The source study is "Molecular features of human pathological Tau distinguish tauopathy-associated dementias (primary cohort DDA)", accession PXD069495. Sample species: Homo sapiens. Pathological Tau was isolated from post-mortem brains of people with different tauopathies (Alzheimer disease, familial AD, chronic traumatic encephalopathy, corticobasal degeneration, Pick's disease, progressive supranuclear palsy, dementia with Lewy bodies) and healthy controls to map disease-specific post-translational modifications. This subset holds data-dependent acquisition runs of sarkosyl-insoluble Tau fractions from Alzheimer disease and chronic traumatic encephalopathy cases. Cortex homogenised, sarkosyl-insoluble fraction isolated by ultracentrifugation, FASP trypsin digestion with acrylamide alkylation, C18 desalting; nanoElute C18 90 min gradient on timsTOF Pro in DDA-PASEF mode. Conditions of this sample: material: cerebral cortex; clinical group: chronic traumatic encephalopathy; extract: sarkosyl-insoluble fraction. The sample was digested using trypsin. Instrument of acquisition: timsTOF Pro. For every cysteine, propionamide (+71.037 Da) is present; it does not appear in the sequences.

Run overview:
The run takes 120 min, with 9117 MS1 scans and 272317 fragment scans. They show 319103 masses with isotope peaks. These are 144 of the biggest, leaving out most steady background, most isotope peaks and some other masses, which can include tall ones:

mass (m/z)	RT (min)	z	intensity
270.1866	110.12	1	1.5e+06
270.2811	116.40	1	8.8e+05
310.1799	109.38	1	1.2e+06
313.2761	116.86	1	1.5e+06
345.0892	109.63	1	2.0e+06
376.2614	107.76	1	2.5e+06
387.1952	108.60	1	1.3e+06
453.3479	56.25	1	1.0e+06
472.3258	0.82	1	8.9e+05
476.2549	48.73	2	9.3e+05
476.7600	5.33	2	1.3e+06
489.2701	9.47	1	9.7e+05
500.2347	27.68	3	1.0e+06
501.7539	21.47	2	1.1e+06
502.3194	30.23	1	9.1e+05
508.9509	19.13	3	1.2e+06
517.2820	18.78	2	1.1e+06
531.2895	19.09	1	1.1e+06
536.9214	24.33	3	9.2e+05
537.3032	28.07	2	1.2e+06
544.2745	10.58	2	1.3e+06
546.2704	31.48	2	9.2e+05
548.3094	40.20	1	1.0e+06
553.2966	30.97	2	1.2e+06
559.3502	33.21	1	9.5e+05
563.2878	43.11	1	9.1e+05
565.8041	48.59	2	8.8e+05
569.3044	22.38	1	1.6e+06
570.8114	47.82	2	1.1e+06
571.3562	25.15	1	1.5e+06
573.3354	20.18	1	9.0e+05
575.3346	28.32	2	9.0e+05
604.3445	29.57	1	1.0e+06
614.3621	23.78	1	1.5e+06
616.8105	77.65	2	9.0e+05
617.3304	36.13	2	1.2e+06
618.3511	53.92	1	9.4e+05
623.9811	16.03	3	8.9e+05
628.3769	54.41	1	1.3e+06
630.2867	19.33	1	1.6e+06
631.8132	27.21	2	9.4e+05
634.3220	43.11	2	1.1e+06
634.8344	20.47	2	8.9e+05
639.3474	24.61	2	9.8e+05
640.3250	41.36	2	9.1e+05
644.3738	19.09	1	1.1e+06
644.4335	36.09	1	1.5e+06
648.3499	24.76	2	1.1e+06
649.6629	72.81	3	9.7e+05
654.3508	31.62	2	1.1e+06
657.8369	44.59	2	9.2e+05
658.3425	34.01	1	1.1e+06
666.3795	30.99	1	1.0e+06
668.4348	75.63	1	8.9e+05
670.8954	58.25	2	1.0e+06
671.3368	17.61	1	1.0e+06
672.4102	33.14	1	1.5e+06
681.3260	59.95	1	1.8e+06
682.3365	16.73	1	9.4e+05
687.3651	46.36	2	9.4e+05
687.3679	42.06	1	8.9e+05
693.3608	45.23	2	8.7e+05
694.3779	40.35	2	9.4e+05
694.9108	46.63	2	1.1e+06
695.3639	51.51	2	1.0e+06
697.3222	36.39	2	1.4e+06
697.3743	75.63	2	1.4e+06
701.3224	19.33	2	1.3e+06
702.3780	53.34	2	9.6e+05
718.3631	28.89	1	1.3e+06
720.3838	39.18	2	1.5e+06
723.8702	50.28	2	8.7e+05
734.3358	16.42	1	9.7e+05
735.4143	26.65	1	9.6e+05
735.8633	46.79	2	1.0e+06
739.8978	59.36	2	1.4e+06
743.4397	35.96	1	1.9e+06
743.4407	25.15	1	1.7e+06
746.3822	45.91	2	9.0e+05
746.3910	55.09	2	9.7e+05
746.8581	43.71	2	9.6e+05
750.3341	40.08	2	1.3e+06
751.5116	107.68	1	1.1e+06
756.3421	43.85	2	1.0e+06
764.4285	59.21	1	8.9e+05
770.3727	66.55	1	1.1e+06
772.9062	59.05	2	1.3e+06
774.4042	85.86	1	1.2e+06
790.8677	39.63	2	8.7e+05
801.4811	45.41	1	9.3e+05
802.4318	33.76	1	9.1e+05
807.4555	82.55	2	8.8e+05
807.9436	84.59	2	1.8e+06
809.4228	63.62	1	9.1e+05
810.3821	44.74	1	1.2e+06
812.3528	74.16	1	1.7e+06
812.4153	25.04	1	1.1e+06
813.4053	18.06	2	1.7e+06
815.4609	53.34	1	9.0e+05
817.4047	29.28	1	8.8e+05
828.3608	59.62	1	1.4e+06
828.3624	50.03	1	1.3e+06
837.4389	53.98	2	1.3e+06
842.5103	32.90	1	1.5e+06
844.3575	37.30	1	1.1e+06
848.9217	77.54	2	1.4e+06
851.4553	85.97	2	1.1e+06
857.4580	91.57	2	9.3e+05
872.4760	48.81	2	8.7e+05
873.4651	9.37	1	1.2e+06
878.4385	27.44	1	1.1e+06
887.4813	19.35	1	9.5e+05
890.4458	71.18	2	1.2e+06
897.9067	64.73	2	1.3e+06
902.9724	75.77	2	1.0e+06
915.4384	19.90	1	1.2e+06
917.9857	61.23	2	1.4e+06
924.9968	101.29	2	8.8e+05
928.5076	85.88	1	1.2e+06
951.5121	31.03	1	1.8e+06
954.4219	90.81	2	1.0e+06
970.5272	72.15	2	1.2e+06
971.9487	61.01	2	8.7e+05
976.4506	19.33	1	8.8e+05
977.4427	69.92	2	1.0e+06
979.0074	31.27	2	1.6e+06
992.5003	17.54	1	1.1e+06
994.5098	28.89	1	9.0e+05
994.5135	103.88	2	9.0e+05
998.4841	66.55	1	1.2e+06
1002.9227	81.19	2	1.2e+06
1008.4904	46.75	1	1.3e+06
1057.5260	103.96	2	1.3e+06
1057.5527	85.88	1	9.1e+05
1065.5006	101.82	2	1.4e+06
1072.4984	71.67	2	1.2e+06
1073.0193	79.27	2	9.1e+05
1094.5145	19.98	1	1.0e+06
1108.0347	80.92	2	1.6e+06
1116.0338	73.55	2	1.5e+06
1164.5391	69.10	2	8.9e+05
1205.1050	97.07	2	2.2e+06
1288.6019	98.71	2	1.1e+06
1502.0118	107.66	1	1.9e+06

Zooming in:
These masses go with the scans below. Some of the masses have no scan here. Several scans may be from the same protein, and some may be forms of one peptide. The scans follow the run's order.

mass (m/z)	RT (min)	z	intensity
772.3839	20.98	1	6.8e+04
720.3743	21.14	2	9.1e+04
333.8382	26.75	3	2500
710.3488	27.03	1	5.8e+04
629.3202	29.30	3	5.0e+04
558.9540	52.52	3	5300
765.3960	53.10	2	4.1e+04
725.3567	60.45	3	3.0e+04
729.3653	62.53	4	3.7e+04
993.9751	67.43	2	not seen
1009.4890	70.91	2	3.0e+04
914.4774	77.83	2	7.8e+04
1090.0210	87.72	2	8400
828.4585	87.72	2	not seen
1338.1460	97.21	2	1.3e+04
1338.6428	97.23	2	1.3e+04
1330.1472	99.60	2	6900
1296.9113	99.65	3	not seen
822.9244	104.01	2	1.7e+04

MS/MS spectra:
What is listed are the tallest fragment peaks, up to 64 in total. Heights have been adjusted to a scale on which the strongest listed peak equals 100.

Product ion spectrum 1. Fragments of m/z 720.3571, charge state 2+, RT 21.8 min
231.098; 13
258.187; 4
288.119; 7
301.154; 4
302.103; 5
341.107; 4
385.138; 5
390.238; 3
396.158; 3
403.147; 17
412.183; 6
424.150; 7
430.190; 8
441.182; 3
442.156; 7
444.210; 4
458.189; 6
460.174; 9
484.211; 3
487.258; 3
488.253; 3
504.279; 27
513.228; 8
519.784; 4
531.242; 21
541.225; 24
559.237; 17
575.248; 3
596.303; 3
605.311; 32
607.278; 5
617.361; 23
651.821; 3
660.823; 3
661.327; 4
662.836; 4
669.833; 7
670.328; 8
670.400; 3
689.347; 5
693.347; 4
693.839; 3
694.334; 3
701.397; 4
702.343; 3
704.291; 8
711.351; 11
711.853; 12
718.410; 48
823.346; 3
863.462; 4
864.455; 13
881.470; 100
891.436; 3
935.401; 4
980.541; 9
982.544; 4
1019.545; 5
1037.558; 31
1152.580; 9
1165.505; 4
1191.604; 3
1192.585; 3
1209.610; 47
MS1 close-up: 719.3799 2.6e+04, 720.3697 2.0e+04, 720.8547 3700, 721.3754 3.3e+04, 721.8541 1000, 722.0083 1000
Proposed peptide: TEGDGVYTLNDKK (prob. 99%)
Peak identities: b2 = 231.098 | b3 = 288.119 | b4-H2O = 385.138 | y3 = 390.238 | b4 = 403.147 | b5-H2O = 442.156 | int(TLND) = 444.210 | b5 = 460.174 | y4-NH3 = 487.258 | y4 = 504.279 | a6 = 531.242 | b6-H2O = 541.225 | b6 = 559.237 | y11-H2O²⁺ = 596.303 | y11²⁺ = 605.311 | y5 = 617.361 | y12-H2O²⁺ = 660.823 | y12-NH3²⁺ = 661.327 | y12²⁺ = 669.833 | y12²⁺ iso1 = 670.328 | b7-H2O = 704.291 | prec-H2O²⁺ = 711.351 | prec-H2O²⁺ iso1 = 711.853 | y6 = 718.410 | b8 = 823.346 | y7-H2O = 863.462 | y7-NH3 = 864.455 | y7 = 881.470 | y8 = 980.541 | y9-H2O = 1019.545 | y9 = 1037.558 | y10 = 1152.580 | b11 = 1165.505 | y11-H2O = 1191.604 | y11-NH3 = 1192.585 | y11 = 1209.610

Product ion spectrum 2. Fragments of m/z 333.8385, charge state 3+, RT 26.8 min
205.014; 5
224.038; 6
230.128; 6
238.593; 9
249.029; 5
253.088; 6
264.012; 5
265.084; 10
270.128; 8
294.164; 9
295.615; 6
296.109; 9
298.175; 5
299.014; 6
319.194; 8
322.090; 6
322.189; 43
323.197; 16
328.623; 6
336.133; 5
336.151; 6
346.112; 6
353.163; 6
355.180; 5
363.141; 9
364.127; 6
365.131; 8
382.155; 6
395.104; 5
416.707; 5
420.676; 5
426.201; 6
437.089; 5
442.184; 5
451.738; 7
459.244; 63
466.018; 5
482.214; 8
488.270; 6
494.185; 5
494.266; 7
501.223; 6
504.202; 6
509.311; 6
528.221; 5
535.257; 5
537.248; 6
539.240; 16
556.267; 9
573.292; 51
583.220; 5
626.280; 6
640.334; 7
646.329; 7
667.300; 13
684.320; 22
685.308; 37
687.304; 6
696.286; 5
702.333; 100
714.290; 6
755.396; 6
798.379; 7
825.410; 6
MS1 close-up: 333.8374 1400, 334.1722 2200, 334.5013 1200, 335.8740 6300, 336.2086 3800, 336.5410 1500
Proposed peptide: PSIENHFR (prob. 95%)
Peak identities: y3²⁺ = 230.128 | b3 = 298.175 | y2 = 322.189 | y3 = 459.244 | int(ENHF) = 528.221 | y4-NH3 = 556.267 | y4 = 573.292 | y5-H2O = 684.320 | y5-NH3 = 685.308 | y5 = 702.333

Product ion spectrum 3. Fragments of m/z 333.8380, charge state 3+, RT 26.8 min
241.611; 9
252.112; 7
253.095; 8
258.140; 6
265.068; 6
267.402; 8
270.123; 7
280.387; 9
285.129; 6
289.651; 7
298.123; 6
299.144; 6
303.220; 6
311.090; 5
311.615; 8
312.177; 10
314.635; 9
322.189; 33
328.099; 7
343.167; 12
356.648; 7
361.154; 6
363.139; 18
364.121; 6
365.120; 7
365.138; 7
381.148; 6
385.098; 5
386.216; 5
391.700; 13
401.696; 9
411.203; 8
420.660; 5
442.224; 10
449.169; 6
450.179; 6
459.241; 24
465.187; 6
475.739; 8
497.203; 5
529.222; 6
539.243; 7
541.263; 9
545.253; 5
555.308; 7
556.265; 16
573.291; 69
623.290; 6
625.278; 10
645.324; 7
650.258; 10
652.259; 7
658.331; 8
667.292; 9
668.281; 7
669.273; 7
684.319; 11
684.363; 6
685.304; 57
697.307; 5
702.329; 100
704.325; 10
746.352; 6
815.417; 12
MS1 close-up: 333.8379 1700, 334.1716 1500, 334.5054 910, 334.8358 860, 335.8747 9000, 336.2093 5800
The same precursor as scan 2 and at about the same time. Shared peaks include that scan's y2, y3, y4 and y5.
Proposed peptide: PSIENHFR (prob. 99%)
Peak identities: int(NH) = 252.112 | y2 = 322.189 | y3-NH3 = 442.224 | y3 = 459.241 | b5 = 541.263 | y4-NH3 = 556.265 | y4 = 573.291 | y5-H2O = 684.319 | y5-NH3 = 685.304 | y5 = 702.329 | y6 = 815.417

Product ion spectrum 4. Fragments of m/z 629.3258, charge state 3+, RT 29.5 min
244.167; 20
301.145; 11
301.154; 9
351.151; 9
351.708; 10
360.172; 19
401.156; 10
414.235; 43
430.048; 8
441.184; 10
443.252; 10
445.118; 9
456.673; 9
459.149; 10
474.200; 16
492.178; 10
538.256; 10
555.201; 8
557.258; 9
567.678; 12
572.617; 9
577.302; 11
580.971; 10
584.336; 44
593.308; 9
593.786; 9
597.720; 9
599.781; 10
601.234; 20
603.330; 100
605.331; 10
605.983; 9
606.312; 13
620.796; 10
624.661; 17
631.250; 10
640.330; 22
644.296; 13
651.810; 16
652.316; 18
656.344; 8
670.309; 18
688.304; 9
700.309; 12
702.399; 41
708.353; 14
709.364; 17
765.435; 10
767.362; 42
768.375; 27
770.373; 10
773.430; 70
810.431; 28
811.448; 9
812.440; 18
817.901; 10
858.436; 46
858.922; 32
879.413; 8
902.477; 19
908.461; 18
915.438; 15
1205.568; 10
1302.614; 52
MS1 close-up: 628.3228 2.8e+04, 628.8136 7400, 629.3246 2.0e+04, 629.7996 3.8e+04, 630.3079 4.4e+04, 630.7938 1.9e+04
Proposed peptide: AVGDKLPECEAVCGKPK (prob. 99%)
Peak identities: y2 = 244.167 | y6²⁺ = 351.708 | int(CGK) = 360.172 | int(GDKL) = 414.235 | int(CEAV) = 474.200 | b10²⁺ = 557.258 | y15³⁺ = 572.617 | b6 = 584.336 | y5 = 603.330 | y11²⁺ = 651.810 | y11²⁺ iso1 = 652.316 | y6 = 702.399 | y12²⁺ = 708.353 | y7 = 773.430 | b8 = 810.431 | y15²⁺ = 858.436 | y8 = 902.477 | y10 = 1205.568 | y11 = 1302.614

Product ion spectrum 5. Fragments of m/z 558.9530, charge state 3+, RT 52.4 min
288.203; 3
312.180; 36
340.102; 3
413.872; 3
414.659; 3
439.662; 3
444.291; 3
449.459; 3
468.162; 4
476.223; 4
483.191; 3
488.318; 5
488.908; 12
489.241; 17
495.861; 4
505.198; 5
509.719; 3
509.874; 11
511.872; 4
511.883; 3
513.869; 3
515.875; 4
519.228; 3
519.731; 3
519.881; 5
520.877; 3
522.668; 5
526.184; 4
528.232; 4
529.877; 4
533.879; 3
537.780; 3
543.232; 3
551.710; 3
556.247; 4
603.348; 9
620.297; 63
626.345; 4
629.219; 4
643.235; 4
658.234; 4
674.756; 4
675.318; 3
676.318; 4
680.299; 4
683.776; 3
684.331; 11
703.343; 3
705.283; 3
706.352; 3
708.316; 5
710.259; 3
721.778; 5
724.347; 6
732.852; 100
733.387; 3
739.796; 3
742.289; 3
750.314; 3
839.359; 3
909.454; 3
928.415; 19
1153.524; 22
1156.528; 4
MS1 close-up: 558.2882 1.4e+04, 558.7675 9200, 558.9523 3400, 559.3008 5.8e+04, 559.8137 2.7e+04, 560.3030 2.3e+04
Proposed peptide: PIPQPFRPADEDHR (prob. 90%)
Peak identities: y2 = 312.180 | y12³⁺ = 488.908 | y12³⁺ iso1 = 489.241 | y4 = 556.247 | y10²⁺ = 620.297 | int(PQPFR) = 626.345 | y11-H2O²⁺ = 675.318 | y11²⁺ = 684.331 | y12-NH3²⁺ = 724.347 | y12²⁺ = 732.852 | y7 = 839.359

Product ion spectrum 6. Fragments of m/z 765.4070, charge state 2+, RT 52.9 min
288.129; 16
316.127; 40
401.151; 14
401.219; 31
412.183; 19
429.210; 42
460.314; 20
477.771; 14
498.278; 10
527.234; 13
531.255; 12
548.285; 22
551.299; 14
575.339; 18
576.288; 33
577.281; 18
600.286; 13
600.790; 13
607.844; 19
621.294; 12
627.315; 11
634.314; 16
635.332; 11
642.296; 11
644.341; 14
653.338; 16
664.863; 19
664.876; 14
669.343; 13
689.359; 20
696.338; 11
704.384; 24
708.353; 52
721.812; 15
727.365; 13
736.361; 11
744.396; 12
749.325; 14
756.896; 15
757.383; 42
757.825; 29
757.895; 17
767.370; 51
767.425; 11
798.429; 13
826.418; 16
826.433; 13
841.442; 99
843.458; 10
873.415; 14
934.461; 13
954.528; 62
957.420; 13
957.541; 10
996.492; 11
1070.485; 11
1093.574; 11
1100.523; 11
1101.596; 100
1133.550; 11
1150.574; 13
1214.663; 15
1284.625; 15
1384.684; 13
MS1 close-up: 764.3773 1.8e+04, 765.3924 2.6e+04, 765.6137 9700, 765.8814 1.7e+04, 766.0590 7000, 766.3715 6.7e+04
Proposed peptide: SNNIFLHEDLTVK (prob. 99%)
Peak identities: a3 = 288.129 | b3 = 316.127 | b4-NH3 = 412.183 | b4 = 429.210 | y4 = 460.314 | y8²⁺ = 477.771 | b9-NH3²⁺ = 527.234 | a5 = 548.285 | y9²⁺ = 551.299 | y5 = 575.339 | b5 = 576.288 | y10²⁺ = 607.844 | y11²⁺ = 664.863 | b6 = 689.359 | y6 = 704.384 | prec-NH3²⁺ = 756.896 | a7 = 798.429 | b7 = 826.418 | y7 = 841.442 | y8 = 954.528 | b9 = 1070.485 | y9 = 1101.596 | y10 = 1214.663 | b11 = 1284.625

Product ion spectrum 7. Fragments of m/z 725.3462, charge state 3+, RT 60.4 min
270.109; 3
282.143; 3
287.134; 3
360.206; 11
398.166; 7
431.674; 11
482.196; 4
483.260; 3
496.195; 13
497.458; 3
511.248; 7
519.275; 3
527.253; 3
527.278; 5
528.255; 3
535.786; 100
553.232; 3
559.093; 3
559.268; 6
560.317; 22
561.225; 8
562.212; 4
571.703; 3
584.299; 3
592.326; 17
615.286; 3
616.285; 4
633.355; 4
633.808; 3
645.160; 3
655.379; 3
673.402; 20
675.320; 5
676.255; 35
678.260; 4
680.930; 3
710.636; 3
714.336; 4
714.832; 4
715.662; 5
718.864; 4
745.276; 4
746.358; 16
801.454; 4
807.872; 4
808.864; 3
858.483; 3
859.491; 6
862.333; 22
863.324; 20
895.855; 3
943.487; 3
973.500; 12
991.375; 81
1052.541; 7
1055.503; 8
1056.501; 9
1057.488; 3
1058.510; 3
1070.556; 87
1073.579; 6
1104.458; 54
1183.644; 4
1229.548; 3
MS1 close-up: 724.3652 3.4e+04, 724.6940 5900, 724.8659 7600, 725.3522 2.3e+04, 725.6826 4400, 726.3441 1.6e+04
Proposed peptide: RDSSDDWEIPDGQITVGQR (prob. 99%)
Peak identities: int(PDG) = 270.109 | y3 = 360.206 | int(PDGQ) = 398.166 | b7²⁺ = 431.674 | b8²⁺ = 496.195 | y10-NH3²⁺ = 527.278 | y10²⁺ = 535.786 | y5 = 560.317 | b5 = 561.225 | y11²⁺ = 592.326 | y6-H2O = 655.379 | y6 = 673.402 | b6 = 676.255 | y7 = 801.454 | y8 = 858.483 | b7 = 862.333 | y9 = 973.500 | b8 = 991.375 | y10-H2O = 1052.541 | y10 = 1070.556 | b9 = 1104.458 | y11 = 1183.644
Apparently also in the isolation window: SHAPNPAAPVCPCLEGFYR, charge 3, m/z 724.35; its peaks: b7 = 675.320 | b8 = 746.358 | y8 = 1055.503 | y9 = 1229.548

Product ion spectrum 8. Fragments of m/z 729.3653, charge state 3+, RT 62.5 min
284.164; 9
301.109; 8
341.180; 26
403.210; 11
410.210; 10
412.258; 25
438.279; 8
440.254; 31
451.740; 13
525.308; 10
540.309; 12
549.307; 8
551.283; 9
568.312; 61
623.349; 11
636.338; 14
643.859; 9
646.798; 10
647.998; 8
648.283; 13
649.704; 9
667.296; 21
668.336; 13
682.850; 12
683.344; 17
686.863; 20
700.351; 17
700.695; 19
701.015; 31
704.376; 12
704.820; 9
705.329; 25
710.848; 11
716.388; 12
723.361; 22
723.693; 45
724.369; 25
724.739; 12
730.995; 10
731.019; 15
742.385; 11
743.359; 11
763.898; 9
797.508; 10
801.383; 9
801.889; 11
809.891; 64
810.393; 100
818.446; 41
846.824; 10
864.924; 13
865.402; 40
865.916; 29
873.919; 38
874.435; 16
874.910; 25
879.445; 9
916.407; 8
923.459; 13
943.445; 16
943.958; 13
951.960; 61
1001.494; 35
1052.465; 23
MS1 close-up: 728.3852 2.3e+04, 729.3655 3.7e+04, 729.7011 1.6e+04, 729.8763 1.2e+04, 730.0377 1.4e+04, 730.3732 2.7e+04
Proposed peptide: SPVGVQPILNEHTFCAGMSK (prob. 99%)
Peak identities: b3 = 284.164 | b4 = 341.180 | a5 = 412.258 | b5 = 440.254 | b6-NH3 = 551.283 | b6 = 568.312 | b12²⁺ = 636.338 | y11²⁺ = 648.283 | y6 = 667.296 | b13²⁺ = 686.863 | y19³⁺ = 700.351 | int(PILNEH) = 704.376 | y12²⁺ = 704.820 | prec-H2O³⁺ = 723.361 | prec-NH3³⁺ = 723.693 | y14-NH3²⁺ = 801.383 | y14-NH3²⁺ iso1 = 801.889 | y14²⁺ = 809.891 | y14²⁺ iso1 = 810.393 | y15-H2O²⁺ = 864.924 | y15-NH3²⁺ = 865.402 | y15²⁺ = 873.919 | b16-NH3²⁺ = 874.435 | y16²⁺ = 923.459 | y17-NH3²⁺ = 943.445 | y17²⁺ = 951.960 | y18²⁺ = 1001.494 | y9 = 1052.465

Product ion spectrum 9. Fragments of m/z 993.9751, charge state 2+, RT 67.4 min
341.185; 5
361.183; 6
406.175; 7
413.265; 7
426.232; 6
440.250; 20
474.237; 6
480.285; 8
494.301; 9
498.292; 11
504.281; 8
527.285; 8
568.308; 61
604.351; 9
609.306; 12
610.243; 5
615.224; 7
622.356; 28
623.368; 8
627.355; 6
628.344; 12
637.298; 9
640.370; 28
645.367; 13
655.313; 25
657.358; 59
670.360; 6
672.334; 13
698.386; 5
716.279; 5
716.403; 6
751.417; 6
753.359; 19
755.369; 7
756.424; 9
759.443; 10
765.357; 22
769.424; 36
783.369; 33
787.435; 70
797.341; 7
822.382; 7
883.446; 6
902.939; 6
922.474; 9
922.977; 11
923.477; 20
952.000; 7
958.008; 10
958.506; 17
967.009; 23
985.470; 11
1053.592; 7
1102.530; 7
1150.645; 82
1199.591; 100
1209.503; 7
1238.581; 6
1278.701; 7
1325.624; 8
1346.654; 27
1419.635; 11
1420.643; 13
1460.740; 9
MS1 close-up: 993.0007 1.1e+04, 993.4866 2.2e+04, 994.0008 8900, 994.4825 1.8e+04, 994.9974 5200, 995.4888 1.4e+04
Proposed peptide: SPVGVQPILNEHTFCAGM(ox) (prob. 40%)
Peak identities: b4 = 341.185 | b5 = 440.250 | b6 = 568.308 | y5 = 615.224 | y6 = 716.279 | y13-H2O²⁺ = 765.357 | b17-NH3²⁺ = 902.939 | prec-NH3²⁺ = 985.470 | y10 = 1209.503 | y12 = 1419.635 | y12 iso1 = 1420.643

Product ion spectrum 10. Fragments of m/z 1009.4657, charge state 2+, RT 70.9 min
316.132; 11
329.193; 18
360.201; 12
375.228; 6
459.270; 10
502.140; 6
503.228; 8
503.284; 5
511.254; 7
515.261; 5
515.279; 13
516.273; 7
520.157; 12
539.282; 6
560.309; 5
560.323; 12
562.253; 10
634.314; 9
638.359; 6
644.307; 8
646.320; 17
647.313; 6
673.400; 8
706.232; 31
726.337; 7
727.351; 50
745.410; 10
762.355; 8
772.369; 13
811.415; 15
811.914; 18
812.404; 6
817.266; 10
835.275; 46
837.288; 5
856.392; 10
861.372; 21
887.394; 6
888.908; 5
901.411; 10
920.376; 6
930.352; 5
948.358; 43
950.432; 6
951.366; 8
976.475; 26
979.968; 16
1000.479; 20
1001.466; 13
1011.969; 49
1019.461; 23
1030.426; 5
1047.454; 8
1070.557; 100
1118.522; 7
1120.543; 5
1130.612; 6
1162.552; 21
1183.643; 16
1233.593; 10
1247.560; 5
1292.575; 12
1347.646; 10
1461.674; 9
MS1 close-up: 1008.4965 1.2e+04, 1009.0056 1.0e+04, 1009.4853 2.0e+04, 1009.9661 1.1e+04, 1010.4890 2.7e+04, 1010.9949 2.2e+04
Against scan 7, this peptide measures about 156.10 Da lighter. Shared peaks include scan 7's y3, y5, y6, y10 and y11. Moved by the same mass: scan 7's b6 to 520.157 (b5 here), b7 to 706.232 (b6 here), b8 to 835.275 (b7 here), b9 to 948.358 (b8 here).
Proposed peptide: DSSDDWEIPDGQITVGQR (prob. 90%)
Peak identities: y3 = 360.201 | y4 = 459.270 | b5-H2O = 502.140 | int(PDGQI) = 511.254 | b5 = 520.157 | y5 = 560.309 | y6 = 673.400 | b6 = 706.232 | b7-H2O = 817.266 | b7 = 835.275 | y15-NH3²⁺ = 856.392 | b8-H2O = 930.352 | b8 = 948.358 | y10 = 1070.557 | y11 = 1183.643

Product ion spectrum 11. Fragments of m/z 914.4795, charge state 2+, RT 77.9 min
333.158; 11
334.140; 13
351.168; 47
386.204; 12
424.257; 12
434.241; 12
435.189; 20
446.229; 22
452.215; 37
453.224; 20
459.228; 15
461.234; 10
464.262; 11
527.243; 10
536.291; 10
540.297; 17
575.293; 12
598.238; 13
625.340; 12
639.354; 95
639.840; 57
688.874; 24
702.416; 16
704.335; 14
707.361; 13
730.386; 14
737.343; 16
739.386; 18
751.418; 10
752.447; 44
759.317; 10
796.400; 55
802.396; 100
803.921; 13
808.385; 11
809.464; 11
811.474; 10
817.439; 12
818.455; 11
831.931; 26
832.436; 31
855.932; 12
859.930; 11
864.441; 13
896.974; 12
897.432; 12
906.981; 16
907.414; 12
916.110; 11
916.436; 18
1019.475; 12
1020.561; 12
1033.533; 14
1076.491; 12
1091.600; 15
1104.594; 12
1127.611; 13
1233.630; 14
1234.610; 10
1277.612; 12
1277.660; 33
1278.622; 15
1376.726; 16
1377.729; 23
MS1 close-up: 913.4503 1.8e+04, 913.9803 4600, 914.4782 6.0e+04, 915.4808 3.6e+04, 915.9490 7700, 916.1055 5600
Proposed peptide: VVGFHVLGPNAGEVTQGF (prob. 99%)
Peak identities: y3-H2O = 333.158 | y3-NH3 = 334.140 | y3 = 351.168 | int(VTQG) = 386.204 | y4-NH3 = 435.189 | y4 = 452.215 | b5 = 540.297 | b6 = 639.354 | b14²⁺ = 688.874 | b15-H2O²⁺ = 730.386 | y7 = 737.343 | b15²⁺ = 739.386 | b7 = 752.447 | y8 = 808.385 | b8 = 809.464 | b17²⁺ = 831.931 | b17²⁺ iso1 = 832.436 | y17-H2O²⁺ = 855.932 | y10 = 1019.475 | b10 = 1020.561 | y11 = 1076.491 | b11 = 1091.600 | b13 = 1277.660 | b14 = 1376.726 | b14 iso1 = 1377.729

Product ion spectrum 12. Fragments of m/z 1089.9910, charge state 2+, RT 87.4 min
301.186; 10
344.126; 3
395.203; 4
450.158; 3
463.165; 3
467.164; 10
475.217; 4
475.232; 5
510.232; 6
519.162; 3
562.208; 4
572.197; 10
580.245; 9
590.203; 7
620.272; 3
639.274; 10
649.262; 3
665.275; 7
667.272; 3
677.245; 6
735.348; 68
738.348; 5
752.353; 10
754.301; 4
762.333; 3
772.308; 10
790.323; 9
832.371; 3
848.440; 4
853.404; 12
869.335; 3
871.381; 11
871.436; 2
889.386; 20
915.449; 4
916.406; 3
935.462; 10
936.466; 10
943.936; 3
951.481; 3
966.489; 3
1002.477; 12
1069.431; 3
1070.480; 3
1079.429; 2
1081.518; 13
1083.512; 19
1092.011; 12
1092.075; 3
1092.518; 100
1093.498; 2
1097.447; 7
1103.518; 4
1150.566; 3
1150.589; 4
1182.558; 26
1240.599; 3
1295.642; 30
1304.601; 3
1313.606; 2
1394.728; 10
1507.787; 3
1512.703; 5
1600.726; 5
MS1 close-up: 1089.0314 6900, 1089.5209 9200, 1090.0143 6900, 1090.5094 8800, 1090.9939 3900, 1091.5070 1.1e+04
Proposed peptide: EYCISSDDLFSLPYCPGK (prob. 99%)
Peak identities: y3 = 301.186 | b3 = 467.164 | y4 = 475.232 | b4 = 580.245 | b5-H2O = 649.262 | b5 = 667.272 | y6 = 735.348 | b6 = 754.301 | y7 = 848.440 | b7 = 869.335 | y8 = 935.462 | y8 iso1 = 936.466 | y16²⁺ = 943.936 | b9-H2O = 1079.429 | b9 = 1097.447 | y13 = 1512.703

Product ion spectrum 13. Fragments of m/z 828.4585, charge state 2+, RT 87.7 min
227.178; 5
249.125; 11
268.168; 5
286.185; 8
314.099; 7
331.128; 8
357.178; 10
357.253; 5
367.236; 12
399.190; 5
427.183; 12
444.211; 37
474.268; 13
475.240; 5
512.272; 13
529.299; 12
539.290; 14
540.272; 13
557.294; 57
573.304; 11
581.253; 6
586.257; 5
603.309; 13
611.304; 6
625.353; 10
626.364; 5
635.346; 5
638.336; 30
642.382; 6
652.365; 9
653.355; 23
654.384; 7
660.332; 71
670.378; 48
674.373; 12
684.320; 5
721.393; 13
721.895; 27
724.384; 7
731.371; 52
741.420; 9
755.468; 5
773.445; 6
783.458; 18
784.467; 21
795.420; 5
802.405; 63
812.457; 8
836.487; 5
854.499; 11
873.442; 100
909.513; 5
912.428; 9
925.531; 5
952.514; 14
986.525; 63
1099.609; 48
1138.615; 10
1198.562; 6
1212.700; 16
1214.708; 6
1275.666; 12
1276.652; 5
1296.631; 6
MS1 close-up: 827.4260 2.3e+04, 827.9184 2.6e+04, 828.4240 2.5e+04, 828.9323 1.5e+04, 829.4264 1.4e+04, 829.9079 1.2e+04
Proposed peptide: SNELLLLAAAGEGLER (prob. 99%)
Peak identities: int(LL) = 227.178 | b3-NH3 = 314.099 | b3 = 331.128 | int(NEL) = 357.178 | b4-NH3 = 427.183 | b4 = 444.211 | y4 = 474.268 | a5 = 529.299 | b5-H2O = 539.290 | b5-NH3 = 540.272 | b5 = 557.294 | y5 = 603.309 | a6 = 642.382 | b6-H2O = 652.365 | b6-NH3 = 653.355 | y13-H2O²⁺ = 654.384 | y6 = 660.332 | b6 = 670.378 | y7 = 731.371 | a7 = 755.468 | b7 = 783.458 | y8 = 802.405 | b8-H2O = 836.487 | b8 = 854.499 | y9 = 873.442 | b9 = 925.531 | y10 = 986.525 | y11 = 1099.609 | y12 = 1212.700

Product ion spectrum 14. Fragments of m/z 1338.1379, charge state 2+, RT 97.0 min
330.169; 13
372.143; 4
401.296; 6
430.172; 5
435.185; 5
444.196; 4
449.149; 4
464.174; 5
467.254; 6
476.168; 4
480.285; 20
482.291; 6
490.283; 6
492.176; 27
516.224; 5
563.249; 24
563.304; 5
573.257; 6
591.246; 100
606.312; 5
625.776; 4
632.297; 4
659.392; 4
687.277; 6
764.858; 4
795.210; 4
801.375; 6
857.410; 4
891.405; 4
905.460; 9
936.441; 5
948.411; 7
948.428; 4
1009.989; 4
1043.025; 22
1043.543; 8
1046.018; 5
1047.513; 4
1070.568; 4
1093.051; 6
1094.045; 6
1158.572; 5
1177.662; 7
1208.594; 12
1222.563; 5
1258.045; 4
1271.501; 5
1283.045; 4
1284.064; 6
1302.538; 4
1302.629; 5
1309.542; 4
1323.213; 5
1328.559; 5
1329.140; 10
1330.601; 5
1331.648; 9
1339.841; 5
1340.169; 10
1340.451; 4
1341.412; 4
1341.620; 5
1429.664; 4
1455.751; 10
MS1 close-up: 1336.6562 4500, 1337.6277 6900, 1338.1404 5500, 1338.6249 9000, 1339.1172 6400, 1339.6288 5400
Proposed peptide: CSTEVPLM(ox)CVNYDQLDLLFVSK (prob. 90%)
Peak identities: int(TEV) = 330.169 | y4 = 480.285 | b4 = 492.176 | a5 = 563.249 | b5 = 591.246 | b7 = 801.375 | b8 = 948.411 | y17²⁺ = 1043.025 | y10 = 1177.662 | prec-H2O²⁺ = 1329.140

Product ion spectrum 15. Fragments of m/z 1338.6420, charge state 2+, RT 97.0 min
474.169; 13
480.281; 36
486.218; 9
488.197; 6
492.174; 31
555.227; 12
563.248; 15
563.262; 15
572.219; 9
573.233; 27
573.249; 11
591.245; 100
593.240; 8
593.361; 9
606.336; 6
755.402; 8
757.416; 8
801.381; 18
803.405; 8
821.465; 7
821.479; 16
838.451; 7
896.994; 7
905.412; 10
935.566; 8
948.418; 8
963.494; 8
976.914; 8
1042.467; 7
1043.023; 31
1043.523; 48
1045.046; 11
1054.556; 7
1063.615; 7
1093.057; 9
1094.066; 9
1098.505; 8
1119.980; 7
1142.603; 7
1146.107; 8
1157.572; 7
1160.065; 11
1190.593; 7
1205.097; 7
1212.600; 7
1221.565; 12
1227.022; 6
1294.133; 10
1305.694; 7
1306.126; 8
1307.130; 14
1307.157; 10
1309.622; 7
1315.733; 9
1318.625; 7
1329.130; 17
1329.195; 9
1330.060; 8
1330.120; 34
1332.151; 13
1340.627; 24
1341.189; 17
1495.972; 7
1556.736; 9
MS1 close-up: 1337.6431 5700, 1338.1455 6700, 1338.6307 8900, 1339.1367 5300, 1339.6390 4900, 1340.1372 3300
Proposed peptide: CSTEVPLM(ox)CVNYDQ(deam)LDLLFVSK (prob. 45%); or CSTEVPLM(ox)CVN(deam)YDQLDLLFVSK (prob. 25%); or CSTEVPLM(ox)CVNYDQLDLLFVSK isolated at M+1 (prob. 10%)
Peak identities, assuming the first: b4-H2O = 474.169 | y4 = 480.281 | b4 = 492.174 | a5 = 563.248 | b5-H2O = 573.233 | b5 = 591.245 | y5 = 593.361 | b7 = 801.381 | y7 = 821.479 | b8 = 948.418 | y17²⁺ = 1043.523 | y9 = 1063.615 | y18²⁺ = 1093.057 | y19²⁺ = 1157.572 | prec-NH3²⁺ = 1330.120

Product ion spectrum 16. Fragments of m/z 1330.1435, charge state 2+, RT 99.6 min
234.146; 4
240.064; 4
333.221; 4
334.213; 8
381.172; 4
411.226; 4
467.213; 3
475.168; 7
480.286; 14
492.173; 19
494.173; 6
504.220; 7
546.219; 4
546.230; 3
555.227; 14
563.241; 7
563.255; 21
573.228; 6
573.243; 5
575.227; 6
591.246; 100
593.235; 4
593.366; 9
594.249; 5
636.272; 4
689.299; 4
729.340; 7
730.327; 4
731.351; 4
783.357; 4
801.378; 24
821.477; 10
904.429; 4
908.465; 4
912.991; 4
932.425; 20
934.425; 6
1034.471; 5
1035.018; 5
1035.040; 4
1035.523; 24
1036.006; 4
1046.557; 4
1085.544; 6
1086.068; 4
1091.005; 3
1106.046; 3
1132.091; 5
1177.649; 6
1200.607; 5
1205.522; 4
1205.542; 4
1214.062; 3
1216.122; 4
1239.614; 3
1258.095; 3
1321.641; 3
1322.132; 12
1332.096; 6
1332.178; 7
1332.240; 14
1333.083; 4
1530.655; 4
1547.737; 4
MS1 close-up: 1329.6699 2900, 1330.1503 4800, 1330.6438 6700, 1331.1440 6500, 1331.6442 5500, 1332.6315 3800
Against scan 14, this peptide measures about 15.99 Da lighter. Recurring here: that scan's b4, b5, b7, y4 and y10. Shifted by that mass, divided by the ion's charge: scan 14's b8 to 932.425, y17²⁺ to 1035.018.
Proposed peptide: CSTEVPLMCVNYDQLDLLFVSK (prob. 90%)
Peak identities: y2 = 234.146 | y4 = 480.286 | b4 = 492.173 | b5-H2O = 573.228 | b5 = 591.246 | y5 = 593.366 | int(PLMCVN) = 729.340 | b7 = 801.378 | y7 = 821.477 | a8 = 904.429 | b8 = 932.425 | y17²⁺ = 1035.018 | y10 = 1177.649 | b10 = 1205.542 | prec-NH3²⁺ = 1321.641

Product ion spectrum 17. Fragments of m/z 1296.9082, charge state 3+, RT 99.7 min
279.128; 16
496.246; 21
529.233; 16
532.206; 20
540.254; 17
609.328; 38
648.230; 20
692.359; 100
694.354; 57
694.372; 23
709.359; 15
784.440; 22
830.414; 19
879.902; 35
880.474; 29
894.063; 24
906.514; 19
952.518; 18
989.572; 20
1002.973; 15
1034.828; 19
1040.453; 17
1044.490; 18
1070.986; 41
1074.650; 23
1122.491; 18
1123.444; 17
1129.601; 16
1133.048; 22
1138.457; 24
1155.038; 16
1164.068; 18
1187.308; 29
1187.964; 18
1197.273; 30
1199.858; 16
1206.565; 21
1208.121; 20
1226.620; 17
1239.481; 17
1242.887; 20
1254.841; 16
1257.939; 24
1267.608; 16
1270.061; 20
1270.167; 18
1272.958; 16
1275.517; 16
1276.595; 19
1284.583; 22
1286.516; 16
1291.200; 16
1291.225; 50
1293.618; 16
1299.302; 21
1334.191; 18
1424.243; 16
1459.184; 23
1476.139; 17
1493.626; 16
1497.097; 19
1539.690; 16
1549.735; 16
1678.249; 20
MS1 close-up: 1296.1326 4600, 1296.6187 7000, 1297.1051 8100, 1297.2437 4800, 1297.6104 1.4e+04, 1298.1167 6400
Proposed peptide: YQEDTCYGDAGSAFAVHDLEEDTWYATGILSFDK (prob. 60%)
Peak identities: y4 = 496.246 | y5 = 609.328 | y12-H2O²⁺ = 692.359 | y8 = 880.474 | y32³⁺ = 1199.858 | b23-NH3²⁺ = 1286.516 | prec-NH3³⁺ = 1291.225 | y28²⁺ = 1539.690

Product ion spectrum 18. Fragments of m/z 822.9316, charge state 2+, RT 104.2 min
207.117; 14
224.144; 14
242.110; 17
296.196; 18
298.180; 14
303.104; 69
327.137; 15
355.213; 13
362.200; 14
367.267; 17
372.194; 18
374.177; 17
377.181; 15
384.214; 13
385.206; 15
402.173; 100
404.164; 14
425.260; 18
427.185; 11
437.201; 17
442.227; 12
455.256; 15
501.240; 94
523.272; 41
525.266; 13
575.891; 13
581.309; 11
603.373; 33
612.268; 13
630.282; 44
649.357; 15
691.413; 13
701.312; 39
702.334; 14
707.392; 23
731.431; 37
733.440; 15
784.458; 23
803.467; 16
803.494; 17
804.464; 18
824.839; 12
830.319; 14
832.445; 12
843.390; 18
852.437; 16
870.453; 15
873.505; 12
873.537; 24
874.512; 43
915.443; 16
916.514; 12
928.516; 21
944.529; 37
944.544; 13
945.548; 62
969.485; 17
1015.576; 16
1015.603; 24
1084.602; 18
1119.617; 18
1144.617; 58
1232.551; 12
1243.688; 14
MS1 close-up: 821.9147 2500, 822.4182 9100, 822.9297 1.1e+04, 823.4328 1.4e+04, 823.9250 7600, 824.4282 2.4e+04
Proposed peptide: (ac)-MEVVEAAAAQLETLK (prob. 99%)
Peak identities: b2 = 303.104 | a3 = 374.177 | b3 = 402.173 | int(AQLE) = 442.227 | b4 = 501.240 | y5 = 603.373 | b5-H2O = 612.268 | b5 = 630.282 | b6 = 701.312 | y6 = 731.431 | y7-H2O = 784.458 | b8 = 843.390 | y8 = 873.505 | y9 = 944.544 | y10 = 1015.576 | y11 = 1144.617 | y12 = 1243.688

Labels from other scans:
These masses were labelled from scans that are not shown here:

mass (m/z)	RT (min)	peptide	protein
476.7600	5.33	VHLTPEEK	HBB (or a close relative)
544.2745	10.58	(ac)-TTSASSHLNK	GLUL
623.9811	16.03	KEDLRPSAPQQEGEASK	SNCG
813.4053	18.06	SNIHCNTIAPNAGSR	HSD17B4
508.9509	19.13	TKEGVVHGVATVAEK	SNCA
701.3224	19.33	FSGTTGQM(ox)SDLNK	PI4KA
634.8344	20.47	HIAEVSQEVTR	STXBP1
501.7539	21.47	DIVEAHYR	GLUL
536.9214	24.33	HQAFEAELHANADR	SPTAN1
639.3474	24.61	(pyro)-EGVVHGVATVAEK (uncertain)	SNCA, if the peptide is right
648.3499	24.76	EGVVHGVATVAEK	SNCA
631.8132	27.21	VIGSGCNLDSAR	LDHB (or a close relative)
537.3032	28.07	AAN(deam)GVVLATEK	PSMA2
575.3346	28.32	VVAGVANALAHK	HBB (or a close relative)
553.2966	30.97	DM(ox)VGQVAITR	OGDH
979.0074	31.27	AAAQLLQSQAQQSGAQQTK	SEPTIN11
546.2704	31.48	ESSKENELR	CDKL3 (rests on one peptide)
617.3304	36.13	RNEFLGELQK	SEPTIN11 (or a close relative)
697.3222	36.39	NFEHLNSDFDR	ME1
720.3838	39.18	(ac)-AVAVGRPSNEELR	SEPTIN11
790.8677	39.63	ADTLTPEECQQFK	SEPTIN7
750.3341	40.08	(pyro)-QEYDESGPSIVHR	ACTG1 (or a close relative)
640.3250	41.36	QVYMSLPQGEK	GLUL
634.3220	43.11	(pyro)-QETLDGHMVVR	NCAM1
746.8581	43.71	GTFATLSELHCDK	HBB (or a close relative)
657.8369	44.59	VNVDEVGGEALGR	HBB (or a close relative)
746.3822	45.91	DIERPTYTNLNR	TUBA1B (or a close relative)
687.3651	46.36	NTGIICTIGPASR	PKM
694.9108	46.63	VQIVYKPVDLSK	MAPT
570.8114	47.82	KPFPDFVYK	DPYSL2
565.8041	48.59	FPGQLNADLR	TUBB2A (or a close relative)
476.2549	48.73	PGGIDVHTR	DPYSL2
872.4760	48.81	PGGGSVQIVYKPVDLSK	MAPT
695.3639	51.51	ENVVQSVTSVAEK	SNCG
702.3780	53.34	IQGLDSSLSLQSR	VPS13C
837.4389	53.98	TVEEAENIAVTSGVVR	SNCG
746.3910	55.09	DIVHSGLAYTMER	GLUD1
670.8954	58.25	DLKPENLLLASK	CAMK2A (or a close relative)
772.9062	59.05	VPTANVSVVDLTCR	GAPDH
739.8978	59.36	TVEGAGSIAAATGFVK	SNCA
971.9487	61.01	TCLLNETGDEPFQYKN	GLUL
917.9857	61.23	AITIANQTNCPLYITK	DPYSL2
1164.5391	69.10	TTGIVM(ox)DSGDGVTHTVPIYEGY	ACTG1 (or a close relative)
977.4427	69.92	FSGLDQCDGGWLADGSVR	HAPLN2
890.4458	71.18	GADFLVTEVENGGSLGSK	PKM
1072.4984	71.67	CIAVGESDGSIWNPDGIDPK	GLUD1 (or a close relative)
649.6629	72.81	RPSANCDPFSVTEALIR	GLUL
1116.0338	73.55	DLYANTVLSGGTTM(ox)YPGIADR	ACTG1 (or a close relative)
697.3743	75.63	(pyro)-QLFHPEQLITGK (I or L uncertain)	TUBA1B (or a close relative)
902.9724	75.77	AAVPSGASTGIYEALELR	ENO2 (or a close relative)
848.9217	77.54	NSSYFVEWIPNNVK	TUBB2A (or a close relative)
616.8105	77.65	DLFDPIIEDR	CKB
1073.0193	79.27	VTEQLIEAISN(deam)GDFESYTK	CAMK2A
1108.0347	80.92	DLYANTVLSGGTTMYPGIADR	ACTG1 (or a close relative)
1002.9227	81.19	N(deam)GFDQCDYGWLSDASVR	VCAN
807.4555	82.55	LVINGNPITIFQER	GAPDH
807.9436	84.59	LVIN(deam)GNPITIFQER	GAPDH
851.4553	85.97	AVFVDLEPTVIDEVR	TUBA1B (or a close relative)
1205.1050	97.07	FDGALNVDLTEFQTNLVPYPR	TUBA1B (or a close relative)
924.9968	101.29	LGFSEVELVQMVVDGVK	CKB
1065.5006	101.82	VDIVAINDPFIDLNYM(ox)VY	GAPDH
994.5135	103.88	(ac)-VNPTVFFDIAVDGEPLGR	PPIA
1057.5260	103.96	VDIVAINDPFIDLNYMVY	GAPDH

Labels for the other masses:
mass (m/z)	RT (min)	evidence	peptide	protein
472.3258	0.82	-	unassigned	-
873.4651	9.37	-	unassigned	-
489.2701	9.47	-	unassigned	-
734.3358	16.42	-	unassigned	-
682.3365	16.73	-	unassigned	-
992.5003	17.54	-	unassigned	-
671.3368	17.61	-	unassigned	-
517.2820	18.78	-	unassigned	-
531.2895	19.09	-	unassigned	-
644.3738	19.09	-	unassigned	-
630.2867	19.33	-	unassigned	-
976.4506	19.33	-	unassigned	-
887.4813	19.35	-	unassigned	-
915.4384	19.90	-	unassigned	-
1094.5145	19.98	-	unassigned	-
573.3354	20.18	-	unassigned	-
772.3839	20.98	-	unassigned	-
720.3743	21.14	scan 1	TEGDGVYTLNDKK	HP (or a close relative)
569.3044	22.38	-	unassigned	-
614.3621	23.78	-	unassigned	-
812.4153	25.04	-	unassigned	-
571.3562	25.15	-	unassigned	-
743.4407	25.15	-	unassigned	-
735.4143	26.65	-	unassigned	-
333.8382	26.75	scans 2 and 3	PSIENHFR	C2orf69
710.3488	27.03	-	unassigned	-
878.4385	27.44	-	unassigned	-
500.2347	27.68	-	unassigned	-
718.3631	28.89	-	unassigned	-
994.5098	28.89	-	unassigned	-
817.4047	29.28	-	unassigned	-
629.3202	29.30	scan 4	AVGDKLPECEAVCGKPK	HP (or a close relative)
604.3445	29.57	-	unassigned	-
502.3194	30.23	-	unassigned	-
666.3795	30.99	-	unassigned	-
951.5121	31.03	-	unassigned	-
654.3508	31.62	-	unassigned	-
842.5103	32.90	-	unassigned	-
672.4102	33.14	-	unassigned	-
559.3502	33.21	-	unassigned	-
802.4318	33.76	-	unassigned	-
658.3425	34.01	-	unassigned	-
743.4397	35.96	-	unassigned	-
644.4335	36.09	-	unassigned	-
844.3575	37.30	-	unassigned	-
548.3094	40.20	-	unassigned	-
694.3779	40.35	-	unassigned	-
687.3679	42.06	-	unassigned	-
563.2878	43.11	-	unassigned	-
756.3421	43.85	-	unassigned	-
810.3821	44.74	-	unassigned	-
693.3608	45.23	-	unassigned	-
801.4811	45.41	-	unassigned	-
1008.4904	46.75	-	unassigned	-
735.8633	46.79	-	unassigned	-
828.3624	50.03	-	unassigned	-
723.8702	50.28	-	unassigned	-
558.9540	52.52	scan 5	PIPQPFRPADEDHR	BRAF
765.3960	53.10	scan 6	SNNIFLHEDLTVK	BRAF
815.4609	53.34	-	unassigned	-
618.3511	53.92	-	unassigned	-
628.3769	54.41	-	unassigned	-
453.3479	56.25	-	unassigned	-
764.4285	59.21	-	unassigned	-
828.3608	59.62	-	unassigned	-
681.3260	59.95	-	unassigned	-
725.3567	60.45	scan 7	RDSSDDWEIPDGQITVGQR	BRAF
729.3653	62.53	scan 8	SPVGVQPILNEHTFCAGMSK	HP
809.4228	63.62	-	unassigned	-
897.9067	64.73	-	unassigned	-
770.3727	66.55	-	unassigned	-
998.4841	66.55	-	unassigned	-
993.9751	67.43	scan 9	SPVGVQPILNEHTFCAGM(ox) (only a guess)	HP, if the peptide is right
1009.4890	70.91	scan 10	DSSDDWEIPDGQITVGQR	BRAF
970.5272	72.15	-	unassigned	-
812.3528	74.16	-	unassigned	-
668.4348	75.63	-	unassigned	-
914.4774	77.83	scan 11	VVGFHVLGPNAGEVTQGF	TXNRD1
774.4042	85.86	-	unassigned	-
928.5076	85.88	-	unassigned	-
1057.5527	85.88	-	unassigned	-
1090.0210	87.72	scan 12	EYCISSDDLFSLPYCPGK	TXNRD1
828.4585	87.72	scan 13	SNELLLLAAAGEGLER	C2orf69
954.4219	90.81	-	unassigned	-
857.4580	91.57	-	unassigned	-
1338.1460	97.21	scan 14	CSTEVPLM(ox)CVNYDQLDLLFVSK	BRAF
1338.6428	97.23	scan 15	CSTEVPLM(ox)CVNYDQ(deam)LDLLFVSK (modification uncertain)	BRAF
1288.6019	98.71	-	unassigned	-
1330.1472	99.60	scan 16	CSTEVPLMCVNYDQLDLLFVSK	BRAF
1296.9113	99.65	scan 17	YQEDTCYGDAGSAFAVHDLEEDTWYATGILSFDK (uncertain)	HP, if the peptide is right
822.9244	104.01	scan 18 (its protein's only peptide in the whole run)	(ac)-MEVVEAAAAQLETLK	NAF1 (rests on one peptide)
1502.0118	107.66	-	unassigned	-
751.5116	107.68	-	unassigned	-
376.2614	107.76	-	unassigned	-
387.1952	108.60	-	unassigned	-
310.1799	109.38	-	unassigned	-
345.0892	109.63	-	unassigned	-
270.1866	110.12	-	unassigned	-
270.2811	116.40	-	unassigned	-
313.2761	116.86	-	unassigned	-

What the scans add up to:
- Scans 1, 4 and 8: 3 peptides of Haptoglobin (HP, P00738). These scans cover residues 60-72, 137-153 and 326-345 of its 406 residues. 2 of the peptides could also come from a close relative. Scans 9 and 17 may belong here too.
- Scans 2, 3 and 13: 2 peptides of Mitochondrial protein C2orf69 (C2orf69, Q8N8R5). These scans cover residues 68-83 and 373-380 of its 385 residues.
- Scans 5, 6, 7, 10, 14, 15 and 16: 5 peptides of Serine/threonine-protein kinase B-raf (BRAF, P15056). These scans cover residues 272-293, 341-354, 444-462 and 579-591 of its 766 residues.
- Scans 11 and 12: 2 peptides of Thioredoxin reductase 1, cytoplasmic (TXNRD1, Q16881). These scans cover residues 325-342 and 585-602 of its 649 residues.